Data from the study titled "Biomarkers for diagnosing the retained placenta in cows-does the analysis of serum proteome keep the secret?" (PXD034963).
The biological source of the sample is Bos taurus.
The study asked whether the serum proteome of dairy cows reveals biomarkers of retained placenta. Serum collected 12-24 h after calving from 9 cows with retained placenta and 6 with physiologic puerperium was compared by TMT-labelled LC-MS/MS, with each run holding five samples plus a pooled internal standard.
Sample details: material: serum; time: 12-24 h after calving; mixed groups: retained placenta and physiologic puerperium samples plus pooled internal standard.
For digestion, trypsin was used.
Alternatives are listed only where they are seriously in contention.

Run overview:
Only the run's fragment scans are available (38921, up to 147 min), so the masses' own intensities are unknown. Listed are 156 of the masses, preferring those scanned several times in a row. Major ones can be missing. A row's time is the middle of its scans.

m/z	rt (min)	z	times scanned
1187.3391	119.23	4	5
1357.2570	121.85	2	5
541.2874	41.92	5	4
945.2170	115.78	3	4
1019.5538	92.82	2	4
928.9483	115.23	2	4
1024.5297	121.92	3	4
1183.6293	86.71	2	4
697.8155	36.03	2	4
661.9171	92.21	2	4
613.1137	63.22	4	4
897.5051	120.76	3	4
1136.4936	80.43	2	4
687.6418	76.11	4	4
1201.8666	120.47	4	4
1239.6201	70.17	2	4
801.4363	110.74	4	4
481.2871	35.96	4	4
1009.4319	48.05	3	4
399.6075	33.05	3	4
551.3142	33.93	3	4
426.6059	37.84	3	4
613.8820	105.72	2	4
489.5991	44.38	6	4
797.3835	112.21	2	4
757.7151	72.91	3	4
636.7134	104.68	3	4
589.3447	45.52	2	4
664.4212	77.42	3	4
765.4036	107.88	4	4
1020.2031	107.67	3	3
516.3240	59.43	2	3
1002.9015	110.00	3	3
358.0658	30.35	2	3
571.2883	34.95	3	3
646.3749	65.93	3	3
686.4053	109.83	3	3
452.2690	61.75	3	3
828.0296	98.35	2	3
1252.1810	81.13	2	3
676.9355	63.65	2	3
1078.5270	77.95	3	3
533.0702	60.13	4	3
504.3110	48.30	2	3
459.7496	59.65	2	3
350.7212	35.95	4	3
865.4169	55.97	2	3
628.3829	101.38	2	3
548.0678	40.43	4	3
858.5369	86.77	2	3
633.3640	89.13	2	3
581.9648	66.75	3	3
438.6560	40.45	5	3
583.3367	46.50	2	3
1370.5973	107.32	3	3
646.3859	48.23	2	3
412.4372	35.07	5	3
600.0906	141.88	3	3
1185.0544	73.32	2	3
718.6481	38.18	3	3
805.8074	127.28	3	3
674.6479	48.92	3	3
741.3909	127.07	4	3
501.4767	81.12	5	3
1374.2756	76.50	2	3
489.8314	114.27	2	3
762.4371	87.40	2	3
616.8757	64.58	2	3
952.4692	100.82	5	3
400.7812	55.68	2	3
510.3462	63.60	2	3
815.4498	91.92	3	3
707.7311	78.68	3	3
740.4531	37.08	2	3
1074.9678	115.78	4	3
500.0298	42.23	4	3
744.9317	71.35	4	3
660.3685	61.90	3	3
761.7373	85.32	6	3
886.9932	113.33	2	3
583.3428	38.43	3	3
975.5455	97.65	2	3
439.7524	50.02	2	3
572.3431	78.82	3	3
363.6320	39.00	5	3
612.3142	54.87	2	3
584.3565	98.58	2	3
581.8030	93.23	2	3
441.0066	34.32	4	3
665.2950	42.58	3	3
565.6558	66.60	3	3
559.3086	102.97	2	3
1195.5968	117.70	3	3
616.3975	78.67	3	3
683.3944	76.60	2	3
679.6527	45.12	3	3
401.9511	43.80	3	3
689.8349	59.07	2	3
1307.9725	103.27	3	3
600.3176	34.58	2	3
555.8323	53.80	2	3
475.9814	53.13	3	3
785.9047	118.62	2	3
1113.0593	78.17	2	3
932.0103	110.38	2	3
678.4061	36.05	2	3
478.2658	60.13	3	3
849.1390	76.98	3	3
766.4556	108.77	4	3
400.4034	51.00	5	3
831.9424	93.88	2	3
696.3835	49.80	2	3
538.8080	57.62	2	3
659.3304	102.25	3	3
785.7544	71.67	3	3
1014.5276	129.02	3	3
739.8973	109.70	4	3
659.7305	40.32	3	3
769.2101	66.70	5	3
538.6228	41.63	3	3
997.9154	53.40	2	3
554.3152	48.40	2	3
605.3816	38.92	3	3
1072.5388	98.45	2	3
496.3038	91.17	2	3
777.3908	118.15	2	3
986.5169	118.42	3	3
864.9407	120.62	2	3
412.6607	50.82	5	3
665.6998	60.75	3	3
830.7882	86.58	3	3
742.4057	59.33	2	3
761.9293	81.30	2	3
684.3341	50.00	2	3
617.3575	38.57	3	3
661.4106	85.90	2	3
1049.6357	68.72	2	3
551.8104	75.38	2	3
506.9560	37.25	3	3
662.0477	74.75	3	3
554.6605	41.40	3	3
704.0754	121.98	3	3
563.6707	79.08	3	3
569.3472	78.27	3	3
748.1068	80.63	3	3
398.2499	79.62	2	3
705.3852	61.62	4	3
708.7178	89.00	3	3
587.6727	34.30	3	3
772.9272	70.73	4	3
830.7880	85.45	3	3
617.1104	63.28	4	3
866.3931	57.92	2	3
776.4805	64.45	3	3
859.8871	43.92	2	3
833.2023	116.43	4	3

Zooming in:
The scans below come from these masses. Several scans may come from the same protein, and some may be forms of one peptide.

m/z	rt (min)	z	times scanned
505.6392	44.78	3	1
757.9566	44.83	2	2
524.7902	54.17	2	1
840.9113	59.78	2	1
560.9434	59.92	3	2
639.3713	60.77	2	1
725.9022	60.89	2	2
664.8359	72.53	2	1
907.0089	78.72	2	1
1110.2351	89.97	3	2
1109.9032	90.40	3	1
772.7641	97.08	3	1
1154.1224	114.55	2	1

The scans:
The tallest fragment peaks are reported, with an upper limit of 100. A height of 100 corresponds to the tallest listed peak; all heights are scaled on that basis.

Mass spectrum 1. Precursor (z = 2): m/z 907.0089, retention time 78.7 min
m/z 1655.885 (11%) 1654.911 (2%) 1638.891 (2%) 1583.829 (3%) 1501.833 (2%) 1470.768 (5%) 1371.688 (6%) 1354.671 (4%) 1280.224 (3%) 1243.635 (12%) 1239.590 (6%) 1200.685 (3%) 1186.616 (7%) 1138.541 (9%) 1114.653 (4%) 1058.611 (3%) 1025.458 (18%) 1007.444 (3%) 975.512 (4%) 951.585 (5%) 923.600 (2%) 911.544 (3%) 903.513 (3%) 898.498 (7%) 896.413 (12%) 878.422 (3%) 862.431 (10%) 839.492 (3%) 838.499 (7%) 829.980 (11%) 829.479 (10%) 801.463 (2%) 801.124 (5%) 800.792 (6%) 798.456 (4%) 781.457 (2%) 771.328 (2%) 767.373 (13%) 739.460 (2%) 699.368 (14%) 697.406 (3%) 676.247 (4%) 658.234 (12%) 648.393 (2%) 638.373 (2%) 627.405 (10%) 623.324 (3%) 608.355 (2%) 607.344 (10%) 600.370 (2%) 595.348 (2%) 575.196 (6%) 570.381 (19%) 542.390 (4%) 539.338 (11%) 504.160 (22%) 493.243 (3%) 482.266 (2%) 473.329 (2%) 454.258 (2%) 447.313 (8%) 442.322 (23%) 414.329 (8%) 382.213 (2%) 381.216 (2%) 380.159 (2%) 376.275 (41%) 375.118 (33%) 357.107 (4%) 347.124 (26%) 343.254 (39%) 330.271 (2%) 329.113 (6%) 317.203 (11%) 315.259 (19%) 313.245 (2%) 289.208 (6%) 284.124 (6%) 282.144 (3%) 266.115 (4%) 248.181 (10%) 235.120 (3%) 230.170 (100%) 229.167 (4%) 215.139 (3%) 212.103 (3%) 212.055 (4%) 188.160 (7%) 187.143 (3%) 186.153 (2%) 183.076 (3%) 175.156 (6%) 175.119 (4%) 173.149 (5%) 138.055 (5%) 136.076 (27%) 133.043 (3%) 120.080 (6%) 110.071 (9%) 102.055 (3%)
Peak annotations:
  230.170 cleaved tag
  376.275 y1
  343.254 b1
  136.076 immonium Y
  442.322 b2
  570.381 b3
  315.259 a1
  699.368 y3
  1243.635 y8
  539.338 y2
  862.431 y4
  627.405 b4
  414.329 a2
  1186.616 y7
  898.498 precursor-NH3++
  838.499 b6
  1371.688 y9
  1470.768 y10
  951.585 b7
  1354.671 y9-NH3
  1114.653 b8
  542.390 a3
  975.512 y5
  133.043 immonium C(cam)
Top hit: [+229.1629]-LVQGPNLYC[+57.0215]YK[+229.1629]
Assignment confidence: 99%
From: Hemopexin (HPX, Q3SZV7)

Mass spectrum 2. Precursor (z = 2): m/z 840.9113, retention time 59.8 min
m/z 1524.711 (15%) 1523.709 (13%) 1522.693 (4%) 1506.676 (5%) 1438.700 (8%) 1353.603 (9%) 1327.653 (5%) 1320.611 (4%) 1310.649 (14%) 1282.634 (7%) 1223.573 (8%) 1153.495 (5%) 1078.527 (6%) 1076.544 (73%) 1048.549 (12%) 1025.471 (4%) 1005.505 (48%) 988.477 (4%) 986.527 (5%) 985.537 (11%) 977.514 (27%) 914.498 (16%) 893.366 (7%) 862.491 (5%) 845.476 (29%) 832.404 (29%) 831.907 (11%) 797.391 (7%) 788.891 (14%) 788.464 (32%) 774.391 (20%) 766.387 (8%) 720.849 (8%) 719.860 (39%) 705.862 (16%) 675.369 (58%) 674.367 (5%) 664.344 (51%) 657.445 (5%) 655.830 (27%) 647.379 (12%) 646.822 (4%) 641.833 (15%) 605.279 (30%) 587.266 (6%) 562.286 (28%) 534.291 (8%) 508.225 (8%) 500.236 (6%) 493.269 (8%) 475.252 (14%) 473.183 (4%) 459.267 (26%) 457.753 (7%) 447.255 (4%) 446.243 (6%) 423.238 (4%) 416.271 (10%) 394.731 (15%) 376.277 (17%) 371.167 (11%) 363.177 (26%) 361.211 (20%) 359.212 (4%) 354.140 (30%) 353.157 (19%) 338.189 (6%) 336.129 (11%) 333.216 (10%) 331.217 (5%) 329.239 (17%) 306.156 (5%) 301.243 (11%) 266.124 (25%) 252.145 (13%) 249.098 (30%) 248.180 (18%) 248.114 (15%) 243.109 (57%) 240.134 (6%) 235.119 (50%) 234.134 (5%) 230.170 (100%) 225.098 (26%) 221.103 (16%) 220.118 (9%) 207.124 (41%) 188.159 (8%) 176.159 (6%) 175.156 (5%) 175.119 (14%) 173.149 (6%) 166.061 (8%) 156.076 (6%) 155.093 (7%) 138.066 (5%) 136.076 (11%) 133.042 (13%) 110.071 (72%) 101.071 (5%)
Peak annotations:
  230.170 cleaved tag
  1076.544 b8
  110.071 immonium H
  675.369 b4
  243.109 y2
  235.119 int(PH)
  1005.505 b7
  207.124 int(PH-CO)
  719.860 b11++
  605.279 y5
  354.140 y3-NH3
  845.476 b6
  832.404 precursor-NH3++
  562.286 b3
  977.514 a7
  655.830 b10++
  363.177 int(PHQ)
  225.098 y2-H2O
  266.124 int(HQ)
  361.211 b1
  353.157 y3-H2O
  475.252 b2
  1310.649 b10
  133.042 immonium C(cam)
  1048.549 a8
  831.907 precursor-H2O++
  371.167 y3
  333.216 a1
  534.291 a3
  1438.700 b11
  508.225 y4
  893.366 y8
  587.266 y5-H2O
  500.236 int(PHQH)
  101.071 immonium Q
  306.156 int(APH)
  646.822 b10-H2O++
  447.255 a2
  988.477 b7-NH3
  1320.611 y12
Top hit: [+229.1629]-MNSLLGC[+57.0215]APHQHS
Assignment confidence: 99%
From: Hemopexin (HPX, Q3SZV7)

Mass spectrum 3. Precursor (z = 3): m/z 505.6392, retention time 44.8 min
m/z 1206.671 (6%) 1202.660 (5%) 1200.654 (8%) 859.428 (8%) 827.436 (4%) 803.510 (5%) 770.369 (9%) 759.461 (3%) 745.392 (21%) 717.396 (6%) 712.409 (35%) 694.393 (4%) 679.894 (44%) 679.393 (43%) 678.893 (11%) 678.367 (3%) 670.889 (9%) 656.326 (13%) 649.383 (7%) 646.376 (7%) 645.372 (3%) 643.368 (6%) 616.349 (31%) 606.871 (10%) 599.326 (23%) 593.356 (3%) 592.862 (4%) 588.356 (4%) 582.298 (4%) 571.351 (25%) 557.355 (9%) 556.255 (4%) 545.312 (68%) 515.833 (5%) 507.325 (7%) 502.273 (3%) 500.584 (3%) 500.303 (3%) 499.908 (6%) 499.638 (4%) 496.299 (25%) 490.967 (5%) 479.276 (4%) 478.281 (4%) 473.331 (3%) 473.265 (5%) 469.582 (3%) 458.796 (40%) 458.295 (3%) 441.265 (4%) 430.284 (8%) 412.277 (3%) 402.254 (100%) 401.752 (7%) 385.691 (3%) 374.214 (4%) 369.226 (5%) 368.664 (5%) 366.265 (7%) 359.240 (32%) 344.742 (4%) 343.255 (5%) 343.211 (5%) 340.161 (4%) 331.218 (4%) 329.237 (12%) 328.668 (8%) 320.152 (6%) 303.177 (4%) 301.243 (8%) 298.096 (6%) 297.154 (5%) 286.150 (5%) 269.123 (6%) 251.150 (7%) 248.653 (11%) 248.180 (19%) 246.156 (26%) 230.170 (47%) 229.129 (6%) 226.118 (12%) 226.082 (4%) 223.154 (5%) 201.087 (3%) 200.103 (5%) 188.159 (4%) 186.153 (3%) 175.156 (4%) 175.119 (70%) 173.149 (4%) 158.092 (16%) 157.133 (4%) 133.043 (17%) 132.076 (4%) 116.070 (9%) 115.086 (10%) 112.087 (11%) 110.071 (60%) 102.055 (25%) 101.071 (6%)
Peak annotations:
  402.254 b3++
  175.119 y1
  230.170 cleaved tag
  458.796 b4++
  712.409 y6
  571.351 b6++
  599.326 y5
  158.092 y1-NH3
  112.087 immonium R-NH3
  606.871 b7++
  507.325 b5++
  101.071 immonium Q
  297.154 int(PQA)
  803.510 b3
  286.150 y2-NH3
  344.742 b2++
  331.218 b1
  499.638 precursor-H2O+++
  374.214 y3
  827.436 y7
  303.177 y2
  582.298 y5-NH3
  502.273 y4
Top hit: [+229.1629]-TK[+229.1629]DLPQAQR
Assignment confidence: 99%
From: Hemopexin (HPX, Q3SZV7)

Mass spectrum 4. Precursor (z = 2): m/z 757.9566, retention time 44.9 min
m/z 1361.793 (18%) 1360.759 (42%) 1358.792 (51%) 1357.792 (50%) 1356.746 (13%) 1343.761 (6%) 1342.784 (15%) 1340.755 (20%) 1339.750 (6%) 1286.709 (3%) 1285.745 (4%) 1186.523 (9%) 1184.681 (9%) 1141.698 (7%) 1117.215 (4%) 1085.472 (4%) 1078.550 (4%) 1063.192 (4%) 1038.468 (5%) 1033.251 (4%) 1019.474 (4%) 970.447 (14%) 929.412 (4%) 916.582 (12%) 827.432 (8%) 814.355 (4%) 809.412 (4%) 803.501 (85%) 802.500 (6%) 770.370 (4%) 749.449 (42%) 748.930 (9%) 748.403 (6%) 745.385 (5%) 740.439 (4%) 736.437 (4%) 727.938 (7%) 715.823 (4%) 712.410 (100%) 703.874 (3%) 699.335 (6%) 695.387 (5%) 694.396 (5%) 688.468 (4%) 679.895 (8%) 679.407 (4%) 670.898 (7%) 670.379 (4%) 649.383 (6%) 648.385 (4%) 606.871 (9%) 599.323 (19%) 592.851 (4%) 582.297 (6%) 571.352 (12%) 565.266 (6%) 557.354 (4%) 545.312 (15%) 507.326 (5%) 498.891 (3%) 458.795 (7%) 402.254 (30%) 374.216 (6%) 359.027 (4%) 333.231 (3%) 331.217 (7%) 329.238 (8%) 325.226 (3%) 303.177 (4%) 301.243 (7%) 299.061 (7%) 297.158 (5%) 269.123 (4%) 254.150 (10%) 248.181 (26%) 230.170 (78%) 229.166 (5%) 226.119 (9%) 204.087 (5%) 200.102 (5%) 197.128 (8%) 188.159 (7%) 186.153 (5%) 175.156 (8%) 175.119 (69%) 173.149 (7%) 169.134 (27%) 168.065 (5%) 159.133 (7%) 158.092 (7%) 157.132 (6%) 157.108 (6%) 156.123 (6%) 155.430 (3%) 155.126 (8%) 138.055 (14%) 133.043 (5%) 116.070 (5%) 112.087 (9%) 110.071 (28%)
Same neutral mass as scan 3, in a different charge state and at about the same time. Recurring here: scan 3's b6++, b7++, y1, y2, y3, y5, y6 and y7.
Peak annotations:
  712.410 y6
  803.501 b3
  230.170 cleaved tag
  175.119 y1
  749.449 precursor-NH3++
  599.323 y5
  571.352 b6++
  916.582 b4
  1184.681 y8
  112.087 immonium R-NH3
  606.871 b7++
  827.432 y7
  158.092 y1-NH3
  331.217 b1
  1141.698 b6
  458.795 b4++
  670.898 b8++
  374.216 y3
  157.108 y1-H2O
  582.297 y5-NH3
  507.326 b5++
  695.387 y6-NH3
  592.851 y8++
  688.468 b2
  303.177 y2
Top hit: [+229.1629]-TK[+229.1629]DLPQAQR
Assignment confidence: 99%
From: Hemopexin (HPX, Q3SZV7)

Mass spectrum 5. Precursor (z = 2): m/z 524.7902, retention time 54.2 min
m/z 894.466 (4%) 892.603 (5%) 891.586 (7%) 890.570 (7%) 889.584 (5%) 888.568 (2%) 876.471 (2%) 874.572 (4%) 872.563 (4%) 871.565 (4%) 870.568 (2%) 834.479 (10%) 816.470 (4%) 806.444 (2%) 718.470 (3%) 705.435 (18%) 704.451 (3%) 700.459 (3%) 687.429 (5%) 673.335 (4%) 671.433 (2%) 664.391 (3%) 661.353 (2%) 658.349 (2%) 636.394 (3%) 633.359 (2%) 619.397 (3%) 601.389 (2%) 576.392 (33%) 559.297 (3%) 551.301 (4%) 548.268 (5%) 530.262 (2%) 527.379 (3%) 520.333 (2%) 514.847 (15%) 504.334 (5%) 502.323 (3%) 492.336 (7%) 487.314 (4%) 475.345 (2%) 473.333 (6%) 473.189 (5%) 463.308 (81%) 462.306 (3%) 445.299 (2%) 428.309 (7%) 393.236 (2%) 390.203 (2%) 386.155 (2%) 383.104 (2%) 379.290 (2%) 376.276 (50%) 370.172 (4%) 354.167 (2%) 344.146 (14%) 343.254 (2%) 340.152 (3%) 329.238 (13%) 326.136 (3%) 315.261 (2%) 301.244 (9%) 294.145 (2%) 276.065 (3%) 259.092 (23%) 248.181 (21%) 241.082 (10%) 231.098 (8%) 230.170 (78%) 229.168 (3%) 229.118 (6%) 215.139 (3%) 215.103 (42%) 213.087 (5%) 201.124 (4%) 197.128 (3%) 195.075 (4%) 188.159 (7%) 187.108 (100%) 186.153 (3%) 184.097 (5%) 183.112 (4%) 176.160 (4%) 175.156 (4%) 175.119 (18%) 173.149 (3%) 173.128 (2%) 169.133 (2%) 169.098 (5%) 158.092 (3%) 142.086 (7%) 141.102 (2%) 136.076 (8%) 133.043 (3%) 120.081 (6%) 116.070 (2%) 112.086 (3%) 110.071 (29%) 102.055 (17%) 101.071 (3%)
Peak annotations:
  187.108 a2
  463.308 y2
  230.170 cleaved tag
  376.276 y1
  215.103 b2
  576.392 y3
  259.092 int(EE)
  705.435 y4
  102.055 immonium E
  344.146 b3
  241.082 int(EE-H2O)
  834.479 y5
  231.098 int(EE-CO)
  229.118 int(VE)
  687.429 y4-H2O
  473.189 b4
  201.124 int(LS)
  183.112 int(LS-H2O)
  816.470 y5-H2O
  326.136 b3-H2O
  445.299 y2-H2O
  173.128 int(LS-CO)
Top hit: DVEELSK[+229.1629]
Assignment confidence: 95%
From: Hemopexin (HPX, Q3SZV7)

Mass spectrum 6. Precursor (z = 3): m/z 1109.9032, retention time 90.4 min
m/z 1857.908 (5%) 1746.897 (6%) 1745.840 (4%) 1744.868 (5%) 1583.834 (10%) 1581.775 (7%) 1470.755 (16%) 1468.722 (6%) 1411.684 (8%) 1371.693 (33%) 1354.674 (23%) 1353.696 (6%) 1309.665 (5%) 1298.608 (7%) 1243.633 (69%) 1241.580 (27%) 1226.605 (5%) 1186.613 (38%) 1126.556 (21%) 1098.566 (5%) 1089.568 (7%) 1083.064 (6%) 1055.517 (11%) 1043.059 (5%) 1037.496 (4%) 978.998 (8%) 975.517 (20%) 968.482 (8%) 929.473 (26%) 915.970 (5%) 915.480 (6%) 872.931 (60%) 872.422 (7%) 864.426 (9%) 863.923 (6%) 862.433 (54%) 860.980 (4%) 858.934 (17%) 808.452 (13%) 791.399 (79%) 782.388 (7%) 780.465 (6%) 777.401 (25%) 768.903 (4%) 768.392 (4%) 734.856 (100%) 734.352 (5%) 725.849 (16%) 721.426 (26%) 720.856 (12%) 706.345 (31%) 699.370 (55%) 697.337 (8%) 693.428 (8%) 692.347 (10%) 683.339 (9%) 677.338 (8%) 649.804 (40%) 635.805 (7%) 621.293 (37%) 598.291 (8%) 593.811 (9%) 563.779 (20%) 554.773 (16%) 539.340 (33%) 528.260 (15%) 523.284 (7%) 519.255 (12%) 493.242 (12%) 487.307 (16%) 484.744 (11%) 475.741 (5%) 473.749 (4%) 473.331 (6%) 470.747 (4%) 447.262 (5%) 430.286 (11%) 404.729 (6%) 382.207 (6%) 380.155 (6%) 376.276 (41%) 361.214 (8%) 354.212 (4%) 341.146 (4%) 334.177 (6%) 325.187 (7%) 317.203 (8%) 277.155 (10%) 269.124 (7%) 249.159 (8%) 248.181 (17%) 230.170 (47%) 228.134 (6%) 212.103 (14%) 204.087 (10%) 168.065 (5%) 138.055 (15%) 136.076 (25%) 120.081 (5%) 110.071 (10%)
Against scan 1, this peptide measures about 1514.68 Da heavier. Recurring here: that scan's y2, y3, y4, y5, y7, y8, y9 and y10.
Peak annotations:
  734.856 b13++
  791.399 b14++
  1243.633 y8
  872.931 b15++
  699.370 y3
  862.433 y4
  230.170 cleaved tag
  376.276 y1
  649.804 b11++
  1186.613 y7
  621.293 b10++
  539.340 y2
  1371.693 y9
  706.345 b12++
  1241.580 b10
  929.473 b16++
  721.426 b5
  136.076 immonium Y
  1354.674 y9-NH3
  1126.556 b9
  563.779 b9++
  975.517 y5
  554.773 b9-H2O++
  1470.755 y10
  487.307 b3
  725.849 b13-H2O++
  528.260 b8++
  212.103 int(PN)
  808.452 b6
  519.255 b8-H2O++
  430.286 b2
  484.744 b7++
  1055.517 b8
  277.155 int(LY)
  110.071 immonium H
  1583.834 y11
  593.811 y7++
  864.426 b15-H2O++ isotope
  968.482 b7
  317.203 b1
  697.337 b12-H2O++
  1411.684 b12
  693.428 a5
  361.214 b5++
  249.159 int(LY-CO)
  978.998 b17++
  782.388 b14-H2O++
  1298.608 b11
  1089.568 y6
  269.124 int(GPN)
  325.187 int(PNL)
  228.134 int(VQ)
  334.177 int(GLY)
  863.923 b15-H2O++
  1746.897 y12
  404.729 b6++
  382.207 int(VQGP)
  1744.868 b15
  475.741 b7-H2O++
  447.262 int(LGLY)
  1226.605 y8-NH3
  1037.496 b8-H2O
Top hit: [+229.1629]-SLGPHSC[+57.0215]SAN[+0.9840]GLGLYLVQGPNLYC[+57.0215]YK[+229.1629]
Assignment confidence: 99%
From: Hemopexin (HPX, Q3SZV7)

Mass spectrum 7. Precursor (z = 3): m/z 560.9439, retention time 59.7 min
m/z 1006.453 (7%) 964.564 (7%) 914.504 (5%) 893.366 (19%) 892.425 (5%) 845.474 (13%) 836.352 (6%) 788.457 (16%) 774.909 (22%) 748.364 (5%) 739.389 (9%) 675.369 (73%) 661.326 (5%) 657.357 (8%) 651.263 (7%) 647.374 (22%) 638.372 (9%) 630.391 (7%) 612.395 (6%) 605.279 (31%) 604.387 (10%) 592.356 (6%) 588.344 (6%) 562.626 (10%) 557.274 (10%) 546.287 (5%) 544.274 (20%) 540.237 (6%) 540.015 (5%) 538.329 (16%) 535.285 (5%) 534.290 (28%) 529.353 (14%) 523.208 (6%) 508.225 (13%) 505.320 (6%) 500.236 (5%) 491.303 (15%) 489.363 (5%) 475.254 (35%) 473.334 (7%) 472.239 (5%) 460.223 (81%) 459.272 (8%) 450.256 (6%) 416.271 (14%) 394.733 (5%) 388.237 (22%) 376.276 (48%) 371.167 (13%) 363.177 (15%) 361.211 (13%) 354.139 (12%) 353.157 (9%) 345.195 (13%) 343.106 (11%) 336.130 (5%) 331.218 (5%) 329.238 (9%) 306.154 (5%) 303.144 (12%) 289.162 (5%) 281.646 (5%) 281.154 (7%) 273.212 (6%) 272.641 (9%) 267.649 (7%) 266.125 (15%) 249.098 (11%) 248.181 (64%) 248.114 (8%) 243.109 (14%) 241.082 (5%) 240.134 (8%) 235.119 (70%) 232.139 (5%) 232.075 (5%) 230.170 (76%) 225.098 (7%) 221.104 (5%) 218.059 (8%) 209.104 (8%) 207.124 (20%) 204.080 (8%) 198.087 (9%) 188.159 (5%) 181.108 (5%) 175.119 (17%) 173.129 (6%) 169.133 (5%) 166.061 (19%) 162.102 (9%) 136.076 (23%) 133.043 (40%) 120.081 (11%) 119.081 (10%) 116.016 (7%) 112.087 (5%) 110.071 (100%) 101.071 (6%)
The same neutral mass as scan 2, in a different charge state and at about the same time. Shared peaks include that scan's b2, b4, b6, y2, y3, y4, y5 and y8.
Peak annotations:
  110.071 immonium H
  230.170 cleaved tag
  675.369 b4
  133.043 immonium C(cam)
  475.254 b2
  605.279 y5
  534.290 a3
  647.374 a4
  544.274 b3-H2O
  893.366 y8
  788.457 b5
  363.177 int(PHQ)
  243.109 y2
  361.211 b1
  845.474 b6
  371.167 y3
  508.225 y4
  354.139 y3-NH3
  303.144 y5++
  353.157 y3-H2O
  657.357 b4-H2O
  225.098 y2-H2O
  1006.453 y9
  101.071 immonium Q
  836.352 y7
  500.236 int(PHQH)
  306.154 int(APH)
Top hit: [+229.1629]-MNSLLGC[+57.0215]APHQHS
Assignment confidence: 99%
From: Hemopexin (HPX, Q3SZV7)

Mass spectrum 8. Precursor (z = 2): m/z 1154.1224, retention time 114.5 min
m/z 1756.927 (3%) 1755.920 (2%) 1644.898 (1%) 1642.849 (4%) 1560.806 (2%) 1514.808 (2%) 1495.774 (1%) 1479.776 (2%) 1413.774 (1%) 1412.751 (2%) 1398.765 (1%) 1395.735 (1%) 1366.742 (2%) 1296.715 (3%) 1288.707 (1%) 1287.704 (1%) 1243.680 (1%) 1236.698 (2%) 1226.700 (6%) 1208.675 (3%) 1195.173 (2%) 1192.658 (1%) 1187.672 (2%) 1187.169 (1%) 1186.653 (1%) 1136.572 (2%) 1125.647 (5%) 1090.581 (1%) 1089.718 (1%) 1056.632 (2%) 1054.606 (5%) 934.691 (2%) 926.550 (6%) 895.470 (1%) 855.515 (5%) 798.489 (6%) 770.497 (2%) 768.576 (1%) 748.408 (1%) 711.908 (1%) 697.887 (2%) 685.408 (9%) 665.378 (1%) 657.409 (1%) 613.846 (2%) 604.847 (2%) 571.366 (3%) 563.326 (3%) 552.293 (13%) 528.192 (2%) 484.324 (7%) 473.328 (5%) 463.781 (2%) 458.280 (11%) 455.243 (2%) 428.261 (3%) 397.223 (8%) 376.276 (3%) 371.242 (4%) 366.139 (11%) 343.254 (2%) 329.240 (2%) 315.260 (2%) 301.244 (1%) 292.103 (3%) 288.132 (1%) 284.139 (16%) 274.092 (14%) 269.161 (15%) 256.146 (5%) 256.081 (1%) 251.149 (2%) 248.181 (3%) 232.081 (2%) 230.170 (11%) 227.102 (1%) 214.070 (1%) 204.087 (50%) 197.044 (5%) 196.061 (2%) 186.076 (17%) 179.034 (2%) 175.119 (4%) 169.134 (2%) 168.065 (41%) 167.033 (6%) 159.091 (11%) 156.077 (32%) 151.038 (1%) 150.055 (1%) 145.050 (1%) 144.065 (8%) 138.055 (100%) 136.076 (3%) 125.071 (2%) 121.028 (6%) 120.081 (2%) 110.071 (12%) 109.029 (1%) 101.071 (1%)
Peak annotations:
  156.077 y1
  269.161 y2
  552.293 y4
  110.071 immonium H
  458.280 b2
  159.091 immonium W
  230.170 cleaved tag
  685.408 b4
  397.223 int(LPW)
  798.489 b5
  1226.700 b10
  926.550 b7
  1054.606 b8
  1125.647 b9
  855.515 b6
  1642.849 b13
  571.366 b3
  1208.675 b10-H2O
  455.243 y3
  343.254 b1
  315.260 a1
  770.497 a5
  251.149 y2-H2O
  657.409 a4
  101.071 immonium Q
  895.470 y7
  1395.735 b11-NH3
  665.378 y5
Top hit: [+229.1629]-LDLNLGAQATWTELPWLH
Assignment confidence: 99%
From: Hemopexin (HPX, Q3SZV7)

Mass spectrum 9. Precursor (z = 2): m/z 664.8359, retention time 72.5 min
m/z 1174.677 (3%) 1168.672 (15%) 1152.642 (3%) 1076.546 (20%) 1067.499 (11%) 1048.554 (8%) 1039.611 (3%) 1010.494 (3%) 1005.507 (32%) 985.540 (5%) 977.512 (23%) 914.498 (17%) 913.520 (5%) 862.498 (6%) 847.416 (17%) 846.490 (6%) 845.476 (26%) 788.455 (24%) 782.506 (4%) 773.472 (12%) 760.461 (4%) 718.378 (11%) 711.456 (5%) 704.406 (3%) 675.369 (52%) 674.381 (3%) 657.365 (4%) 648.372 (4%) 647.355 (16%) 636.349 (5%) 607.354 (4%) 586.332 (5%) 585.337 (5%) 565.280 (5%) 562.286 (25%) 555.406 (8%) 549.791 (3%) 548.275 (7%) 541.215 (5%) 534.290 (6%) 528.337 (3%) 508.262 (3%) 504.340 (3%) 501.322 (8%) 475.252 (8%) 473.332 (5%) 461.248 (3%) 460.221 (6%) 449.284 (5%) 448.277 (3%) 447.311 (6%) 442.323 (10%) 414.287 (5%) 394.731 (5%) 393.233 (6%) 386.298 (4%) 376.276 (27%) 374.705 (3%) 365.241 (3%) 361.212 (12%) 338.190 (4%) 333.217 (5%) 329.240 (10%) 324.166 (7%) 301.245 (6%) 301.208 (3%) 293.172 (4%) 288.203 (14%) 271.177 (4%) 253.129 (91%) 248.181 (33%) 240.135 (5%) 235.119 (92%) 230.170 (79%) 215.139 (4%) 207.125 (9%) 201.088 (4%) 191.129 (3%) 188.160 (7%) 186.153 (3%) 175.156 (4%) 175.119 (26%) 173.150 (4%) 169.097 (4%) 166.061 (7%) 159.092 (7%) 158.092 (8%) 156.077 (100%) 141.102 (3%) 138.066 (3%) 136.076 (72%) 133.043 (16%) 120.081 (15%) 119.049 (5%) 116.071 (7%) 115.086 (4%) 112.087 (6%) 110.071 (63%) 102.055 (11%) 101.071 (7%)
Relative to scan 2, the neutral mass is about 352.15 Da lighter. Shared peaks include scan 2's b1, b2, b3, b4, b6, b7 and b8. Moved by the same mass: scan 2's y4 to 156.077 (y1 here), y5 to 253.129 (y2 here), y8 to 541.215 (y5 here).
Peak annotations:
  156.077 y1
  235.119 y2-H2O
  253.129 y2
  230.170 cleaved tag
  110.071 immonium H
  675.369 b4
  1005.507 b7
  845.476 b6
  562.286 b3
  788.455 b5
  977.512 a7
  1076.546 b8
  133.043 immonium C(cam)
  361.212 b1
  1048.554 a8
  475.252 b2
  324.166 y3
  534.290 a3
  541.215 y5
  333.217 a1
  657.365 b4-H2O
  760.461 a5
  138.066 y1-H2O
Top hit: [+229.1629]-MNSLLGC[+57.0215]APH
Assignment confidence: 99%
From: Hemopexin (HPX, Q3SZV7)

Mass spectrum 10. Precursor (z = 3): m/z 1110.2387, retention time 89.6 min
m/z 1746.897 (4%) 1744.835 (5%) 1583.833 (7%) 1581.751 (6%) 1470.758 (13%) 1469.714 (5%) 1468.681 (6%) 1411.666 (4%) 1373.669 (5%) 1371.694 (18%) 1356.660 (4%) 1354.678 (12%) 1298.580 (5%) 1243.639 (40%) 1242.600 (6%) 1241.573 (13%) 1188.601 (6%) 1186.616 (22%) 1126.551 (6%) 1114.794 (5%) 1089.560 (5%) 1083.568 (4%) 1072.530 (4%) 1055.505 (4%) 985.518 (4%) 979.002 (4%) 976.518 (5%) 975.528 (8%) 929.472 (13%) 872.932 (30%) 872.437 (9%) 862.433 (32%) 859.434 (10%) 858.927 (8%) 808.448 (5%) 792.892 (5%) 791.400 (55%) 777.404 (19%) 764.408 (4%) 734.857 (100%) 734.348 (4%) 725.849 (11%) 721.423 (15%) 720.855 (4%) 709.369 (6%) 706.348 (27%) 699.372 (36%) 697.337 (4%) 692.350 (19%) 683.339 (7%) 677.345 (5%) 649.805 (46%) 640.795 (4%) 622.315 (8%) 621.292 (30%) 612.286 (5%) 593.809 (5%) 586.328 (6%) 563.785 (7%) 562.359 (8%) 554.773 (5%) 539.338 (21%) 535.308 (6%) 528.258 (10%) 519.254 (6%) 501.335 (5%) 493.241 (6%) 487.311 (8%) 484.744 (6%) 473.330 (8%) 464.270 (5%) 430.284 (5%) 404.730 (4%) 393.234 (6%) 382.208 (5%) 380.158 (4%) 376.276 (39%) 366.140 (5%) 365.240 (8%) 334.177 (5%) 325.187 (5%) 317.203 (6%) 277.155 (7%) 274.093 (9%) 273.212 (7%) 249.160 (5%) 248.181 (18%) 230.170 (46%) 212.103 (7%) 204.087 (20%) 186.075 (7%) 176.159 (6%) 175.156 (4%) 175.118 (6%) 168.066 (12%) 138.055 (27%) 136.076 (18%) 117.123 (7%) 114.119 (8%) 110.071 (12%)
Peak annotations:
  734.857 b13++
  791.400 b14++
  649.805 b11++
  230.170 cleaved tag
  1243.639 y8
  376.276 y1
  699.372 y3
  862.433 y4
  872.932 b15++
  621.292 b10++
  706.348 b12++
  1186.616 y7
  539.338 y2
  136.076 immonium Y
  1371.694 y9
  721.423 b5
  929.472 b16++
  1470.758 y10
  1241.573 b10
  1354.678 y9-NH3
  110.071 immonium H
  725.849 b13-H2O++
  528.258 b8++
  975.528 y5
  487.311 b3
  622.315 y8++
  1583.833 y11
  277.155 int(LY)
  563.785 b9++
  212.103 int(PN)
  484.744 b7++
  1468.681 b13
  519.254 b8-H2O++
  317.203 b1
  1126.551 b9
  249.160 int(LY-CO)
  1089.560 y6
  593.809 y7++
  808.448 b6
  430.284 b2
  334.177 int(GLY)
  325.187 int(PNL)
  612.286 b10-H2O++
  1744.835 b15
  382.208 int(VQGP)
  1298.580 b11
  554.773 b9-H2O++
  640.795 b11-H2O++
  979.002 b17++
  1055.505 b8
  1072.530 y6-NH3
  404.730 b6++
  1411.666 b12
  1746.897 y12
  697.337 b12-H2O++
Top hit: [+229.1629]-SLGPHSC[+57.0215]SAN[+0.9840]GLGLYLVQGPNLYC[+57.0215]YK[+229.1629] with an M+1 precursor
Assignment confidence: 90%
From: Hemopexin (HPX, Q3SZV7)

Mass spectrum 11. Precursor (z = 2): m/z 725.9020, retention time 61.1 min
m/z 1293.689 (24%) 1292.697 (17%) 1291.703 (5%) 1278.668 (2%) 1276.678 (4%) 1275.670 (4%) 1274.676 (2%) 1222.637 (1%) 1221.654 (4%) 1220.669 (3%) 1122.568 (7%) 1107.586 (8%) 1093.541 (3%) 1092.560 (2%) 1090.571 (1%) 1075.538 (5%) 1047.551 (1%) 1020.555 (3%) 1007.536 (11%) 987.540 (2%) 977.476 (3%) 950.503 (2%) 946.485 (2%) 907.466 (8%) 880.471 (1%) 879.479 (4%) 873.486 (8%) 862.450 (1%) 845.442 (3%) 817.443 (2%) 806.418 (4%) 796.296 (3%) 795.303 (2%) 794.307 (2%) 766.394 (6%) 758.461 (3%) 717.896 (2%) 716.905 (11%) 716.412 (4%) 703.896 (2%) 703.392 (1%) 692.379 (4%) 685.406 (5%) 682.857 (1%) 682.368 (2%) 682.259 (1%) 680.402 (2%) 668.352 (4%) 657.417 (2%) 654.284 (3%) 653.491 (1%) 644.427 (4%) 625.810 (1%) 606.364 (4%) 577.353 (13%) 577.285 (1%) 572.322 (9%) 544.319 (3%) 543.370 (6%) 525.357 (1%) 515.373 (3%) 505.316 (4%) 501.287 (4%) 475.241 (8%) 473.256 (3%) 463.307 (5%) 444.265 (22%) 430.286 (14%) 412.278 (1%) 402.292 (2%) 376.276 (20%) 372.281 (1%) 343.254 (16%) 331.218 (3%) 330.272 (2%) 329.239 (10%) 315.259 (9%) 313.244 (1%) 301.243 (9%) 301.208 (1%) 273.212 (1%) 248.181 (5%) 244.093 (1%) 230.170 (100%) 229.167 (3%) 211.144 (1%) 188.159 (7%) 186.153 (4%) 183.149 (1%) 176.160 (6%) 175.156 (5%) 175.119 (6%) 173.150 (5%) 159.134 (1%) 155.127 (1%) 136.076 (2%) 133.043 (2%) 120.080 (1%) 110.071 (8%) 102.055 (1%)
Peak annotations:
  230.170 cleaved tag
  444.265 b2
  376.276 y1
  1007.536 y7
  329.239 b1
  301.243 a1
  572.322 b4
  1122.568 y8
  766.394 y4
  685.406 b5
  505.316 y2
  879.479 y5
  501.287 b3
  606.364 y3
  845.442 b6
  946.485 b7
  133.043 immonium C(cam)
  657.417 a5
  817.443 a6
  862.450 y5-NH3
  244.093 int(DGA)
  102.055 immonium E
Top hit: [+229.1629]-VDGALC[+57.0215]TEK[+229.1629]
Assignment confidence: 99%
From: Hemopexin (HPX, Q3SZV7)

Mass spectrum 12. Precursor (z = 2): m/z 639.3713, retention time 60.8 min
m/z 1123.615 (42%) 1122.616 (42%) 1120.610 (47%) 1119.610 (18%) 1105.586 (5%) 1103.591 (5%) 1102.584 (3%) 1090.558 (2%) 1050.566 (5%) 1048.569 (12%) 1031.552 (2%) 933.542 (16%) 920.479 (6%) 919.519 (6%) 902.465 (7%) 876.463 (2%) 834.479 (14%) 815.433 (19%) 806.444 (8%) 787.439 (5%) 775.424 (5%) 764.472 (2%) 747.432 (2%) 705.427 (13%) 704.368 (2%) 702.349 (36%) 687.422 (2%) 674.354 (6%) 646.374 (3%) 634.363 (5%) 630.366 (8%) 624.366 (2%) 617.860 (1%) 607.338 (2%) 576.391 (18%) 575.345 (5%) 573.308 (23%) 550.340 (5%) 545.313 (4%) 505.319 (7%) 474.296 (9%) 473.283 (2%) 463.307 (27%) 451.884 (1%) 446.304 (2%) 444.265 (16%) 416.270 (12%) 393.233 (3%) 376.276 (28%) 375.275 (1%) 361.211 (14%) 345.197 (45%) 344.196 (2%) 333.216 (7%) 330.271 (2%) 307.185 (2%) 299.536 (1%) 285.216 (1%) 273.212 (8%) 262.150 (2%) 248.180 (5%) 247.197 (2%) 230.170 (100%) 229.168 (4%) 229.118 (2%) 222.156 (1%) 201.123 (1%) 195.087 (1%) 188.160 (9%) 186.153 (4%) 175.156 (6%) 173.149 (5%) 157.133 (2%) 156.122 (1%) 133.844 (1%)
Against scan 5, this peptide measures about 229.16 Da heavier. Recurring here: that scan's y1, y2, y3, y4 and y5. Moved by the same mass: that scan's b2 to 444.265, b3 to 573.308, b4 to 702.349.
Peak annotations:
  230.170 cleaved tag
  345.197 b1
  702.349 b4
  376.276 y1
  463.307 y2
  573.308 b3
  815.433 b5
  576.391 y3
  444.265 b2
  933.542 y6
  834.479 y5
  705.427 y4
  416.270 a2
  630.366 precursor-H2O++
  902.465 b6
  674.354 a4
  787.439 a5
  545.313 a3
  687.422 y4-H2O
Top hit: [+229.1629]-DVEELSK[+229.1629]
Assignment confidence: 99%
From: Hemopexin (HPX, Q3SZV7)
Probable second peptide in the scan: [+229.1629]-MLTAEEK[+229.1629]/2 at m/z 640.37, with b2 474.296, y2 505.319, b3 575.345, y3 634.363, b5 775.424, y5 806.444

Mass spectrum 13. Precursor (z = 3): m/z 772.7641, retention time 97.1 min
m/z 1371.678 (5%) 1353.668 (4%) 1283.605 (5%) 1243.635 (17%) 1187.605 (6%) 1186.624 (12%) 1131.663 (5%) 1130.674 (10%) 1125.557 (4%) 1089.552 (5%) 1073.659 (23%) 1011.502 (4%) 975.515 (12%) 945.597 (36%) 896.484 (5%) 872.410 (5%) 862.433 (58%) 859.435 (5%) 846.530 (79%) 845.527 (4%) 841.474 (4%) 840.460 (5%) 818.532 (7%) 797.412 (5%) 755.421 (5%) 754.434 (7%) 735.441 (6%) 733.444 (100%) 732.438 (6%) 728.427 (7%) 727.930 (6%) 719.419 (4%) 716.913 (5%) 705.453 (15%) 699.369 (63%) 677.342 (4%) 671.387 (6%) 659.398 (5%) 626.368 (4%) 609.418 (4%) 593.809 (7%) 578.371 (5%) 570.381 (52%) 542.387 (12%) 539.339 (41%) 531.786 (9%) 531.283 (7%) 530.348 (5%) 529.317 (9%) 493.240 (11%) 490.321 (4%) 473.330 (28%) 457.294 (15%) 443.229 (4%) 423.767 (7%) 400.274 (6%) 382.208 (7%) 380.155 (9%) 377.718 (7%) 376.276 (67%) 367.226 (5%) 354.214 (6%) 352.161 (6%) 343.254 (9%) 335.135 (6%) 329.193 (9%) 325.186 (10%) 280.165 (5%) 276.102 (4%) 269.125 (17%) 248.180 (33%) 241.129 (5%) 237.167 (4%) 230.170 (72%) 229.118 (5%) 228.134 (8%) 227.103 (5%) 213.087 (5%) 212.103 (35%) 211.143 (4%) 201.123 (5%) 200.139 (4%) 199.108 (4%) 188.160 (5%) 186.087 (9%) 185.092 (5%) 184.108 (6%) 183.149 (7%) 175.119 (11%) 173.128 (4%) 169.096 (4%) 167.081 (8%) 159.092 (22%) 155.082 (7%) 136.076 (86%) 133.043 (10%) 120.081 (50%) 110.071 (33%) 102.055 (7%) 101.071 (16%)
Relative to scan 1, the neutral mass is about 503.27 Da heavier. The peaks in common include scan 1's y1, y2, y3, y4, y5, y7, y8 and y9. Shifted by that mass: that scan's b1 to 846.530 (b6 here), b2 to 945.597 (b7 here), b3 to 1073.659 (b8 here), b4 to 1130.674 (b9 here).
Peak annotations:
  733.444 b5
  136.076 immonium Y
  846.530 b6
  230.170 cleaved tag
  376.276 y1
  699.369 y3
  862.433 y4
  570.381 b4
  539.339 y2
  945.597 b7
  212.103 int(PN)
  1073.659 b8
  1243.635 y8
  269.125 int(GPN)
  101.071 immonium Q
  457.294 b3
  705.453 a5
  542.387 a4
  975.515 y5
  1186.624 y7
  1130.674 b9
  133.043 immonium C(cam)
  325.186 int(PNL)
  186.087 int(QG)
  228.134 int(VQ)
  155.082 int(GP)
  593.809 y7++
  382.208 int(VQGP)
  818.532 a6
  400.274 b2
  184.108 int(PN-CO)
  1089.552 y6
  1371.678 y9
  200.139 int(VQ-CO)
Top hit: [+229.1629]-GLGLYLVQGPNLYC[+57.0215]YK[+229.1629]
Assignment confidence: 99%
From: Hemopexin (HPX, Q3SZV7)

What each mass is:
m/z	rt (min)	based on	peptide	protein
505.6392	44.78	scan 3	[+229.1629]-TK[+229.1629]DLPQAQR	HPX
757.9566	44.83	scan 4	[+229.1629]-TK[+229.1629]DLPQAQR	HPX
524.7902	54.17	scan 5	DVEELSK[+229.1629]	HPX
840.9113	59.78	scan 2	[+229.1629]-MNSLLGC[+57.0215]APHQHS	HPX
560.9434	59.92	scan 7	[+229.1629]-MNSLLGC[+57.0215]APHQHS	HPX
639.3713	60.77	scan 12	[+229.1629]-DVEELSK[+229.1629]	HPX
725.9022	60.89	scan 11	[+229.1629]-VDGALC[+57.0215]TEK[+229.1629]	HPX
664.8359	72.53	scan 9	[+229.1629]-MNSLLGC[+57.0215]APH	HPX
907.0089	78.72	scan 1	[+229.1629]-LVQGPNLYC[+57.0215]YK[+229.1629]	HPX
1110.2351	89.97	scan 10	[+229.1629]-SLGPHSC[+57.0215]SAN[+0.9840]GLGLYLVQGPNLYC[+57.0215]YK[+229.1629] with an M+1 precursor	HPX
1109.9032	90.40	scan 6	[+229.1629]-SLGPHSC[+57.0215]SAN[+0.9840]GLGLYLVQGPNLYC[+57.0215]YK[+229.1629]	HPX
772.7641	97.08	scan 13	[+229.1629]-GLGLYLVQGPNLYC[+57.0215]YK[+229.1629]	HPX
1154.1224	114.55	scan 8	[+229.1629]-LDLNLGAQATWTELPWLH	HPX

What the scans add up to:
- Scans 1, 2, 3, 4, 5, 6, 7, 8, 9, 10, 11, 12 and 13: 9 peptides of Hemopexin (HPX, Q3SZV7). These scans cover residues 376-393 and 396-459 of its 459 residues.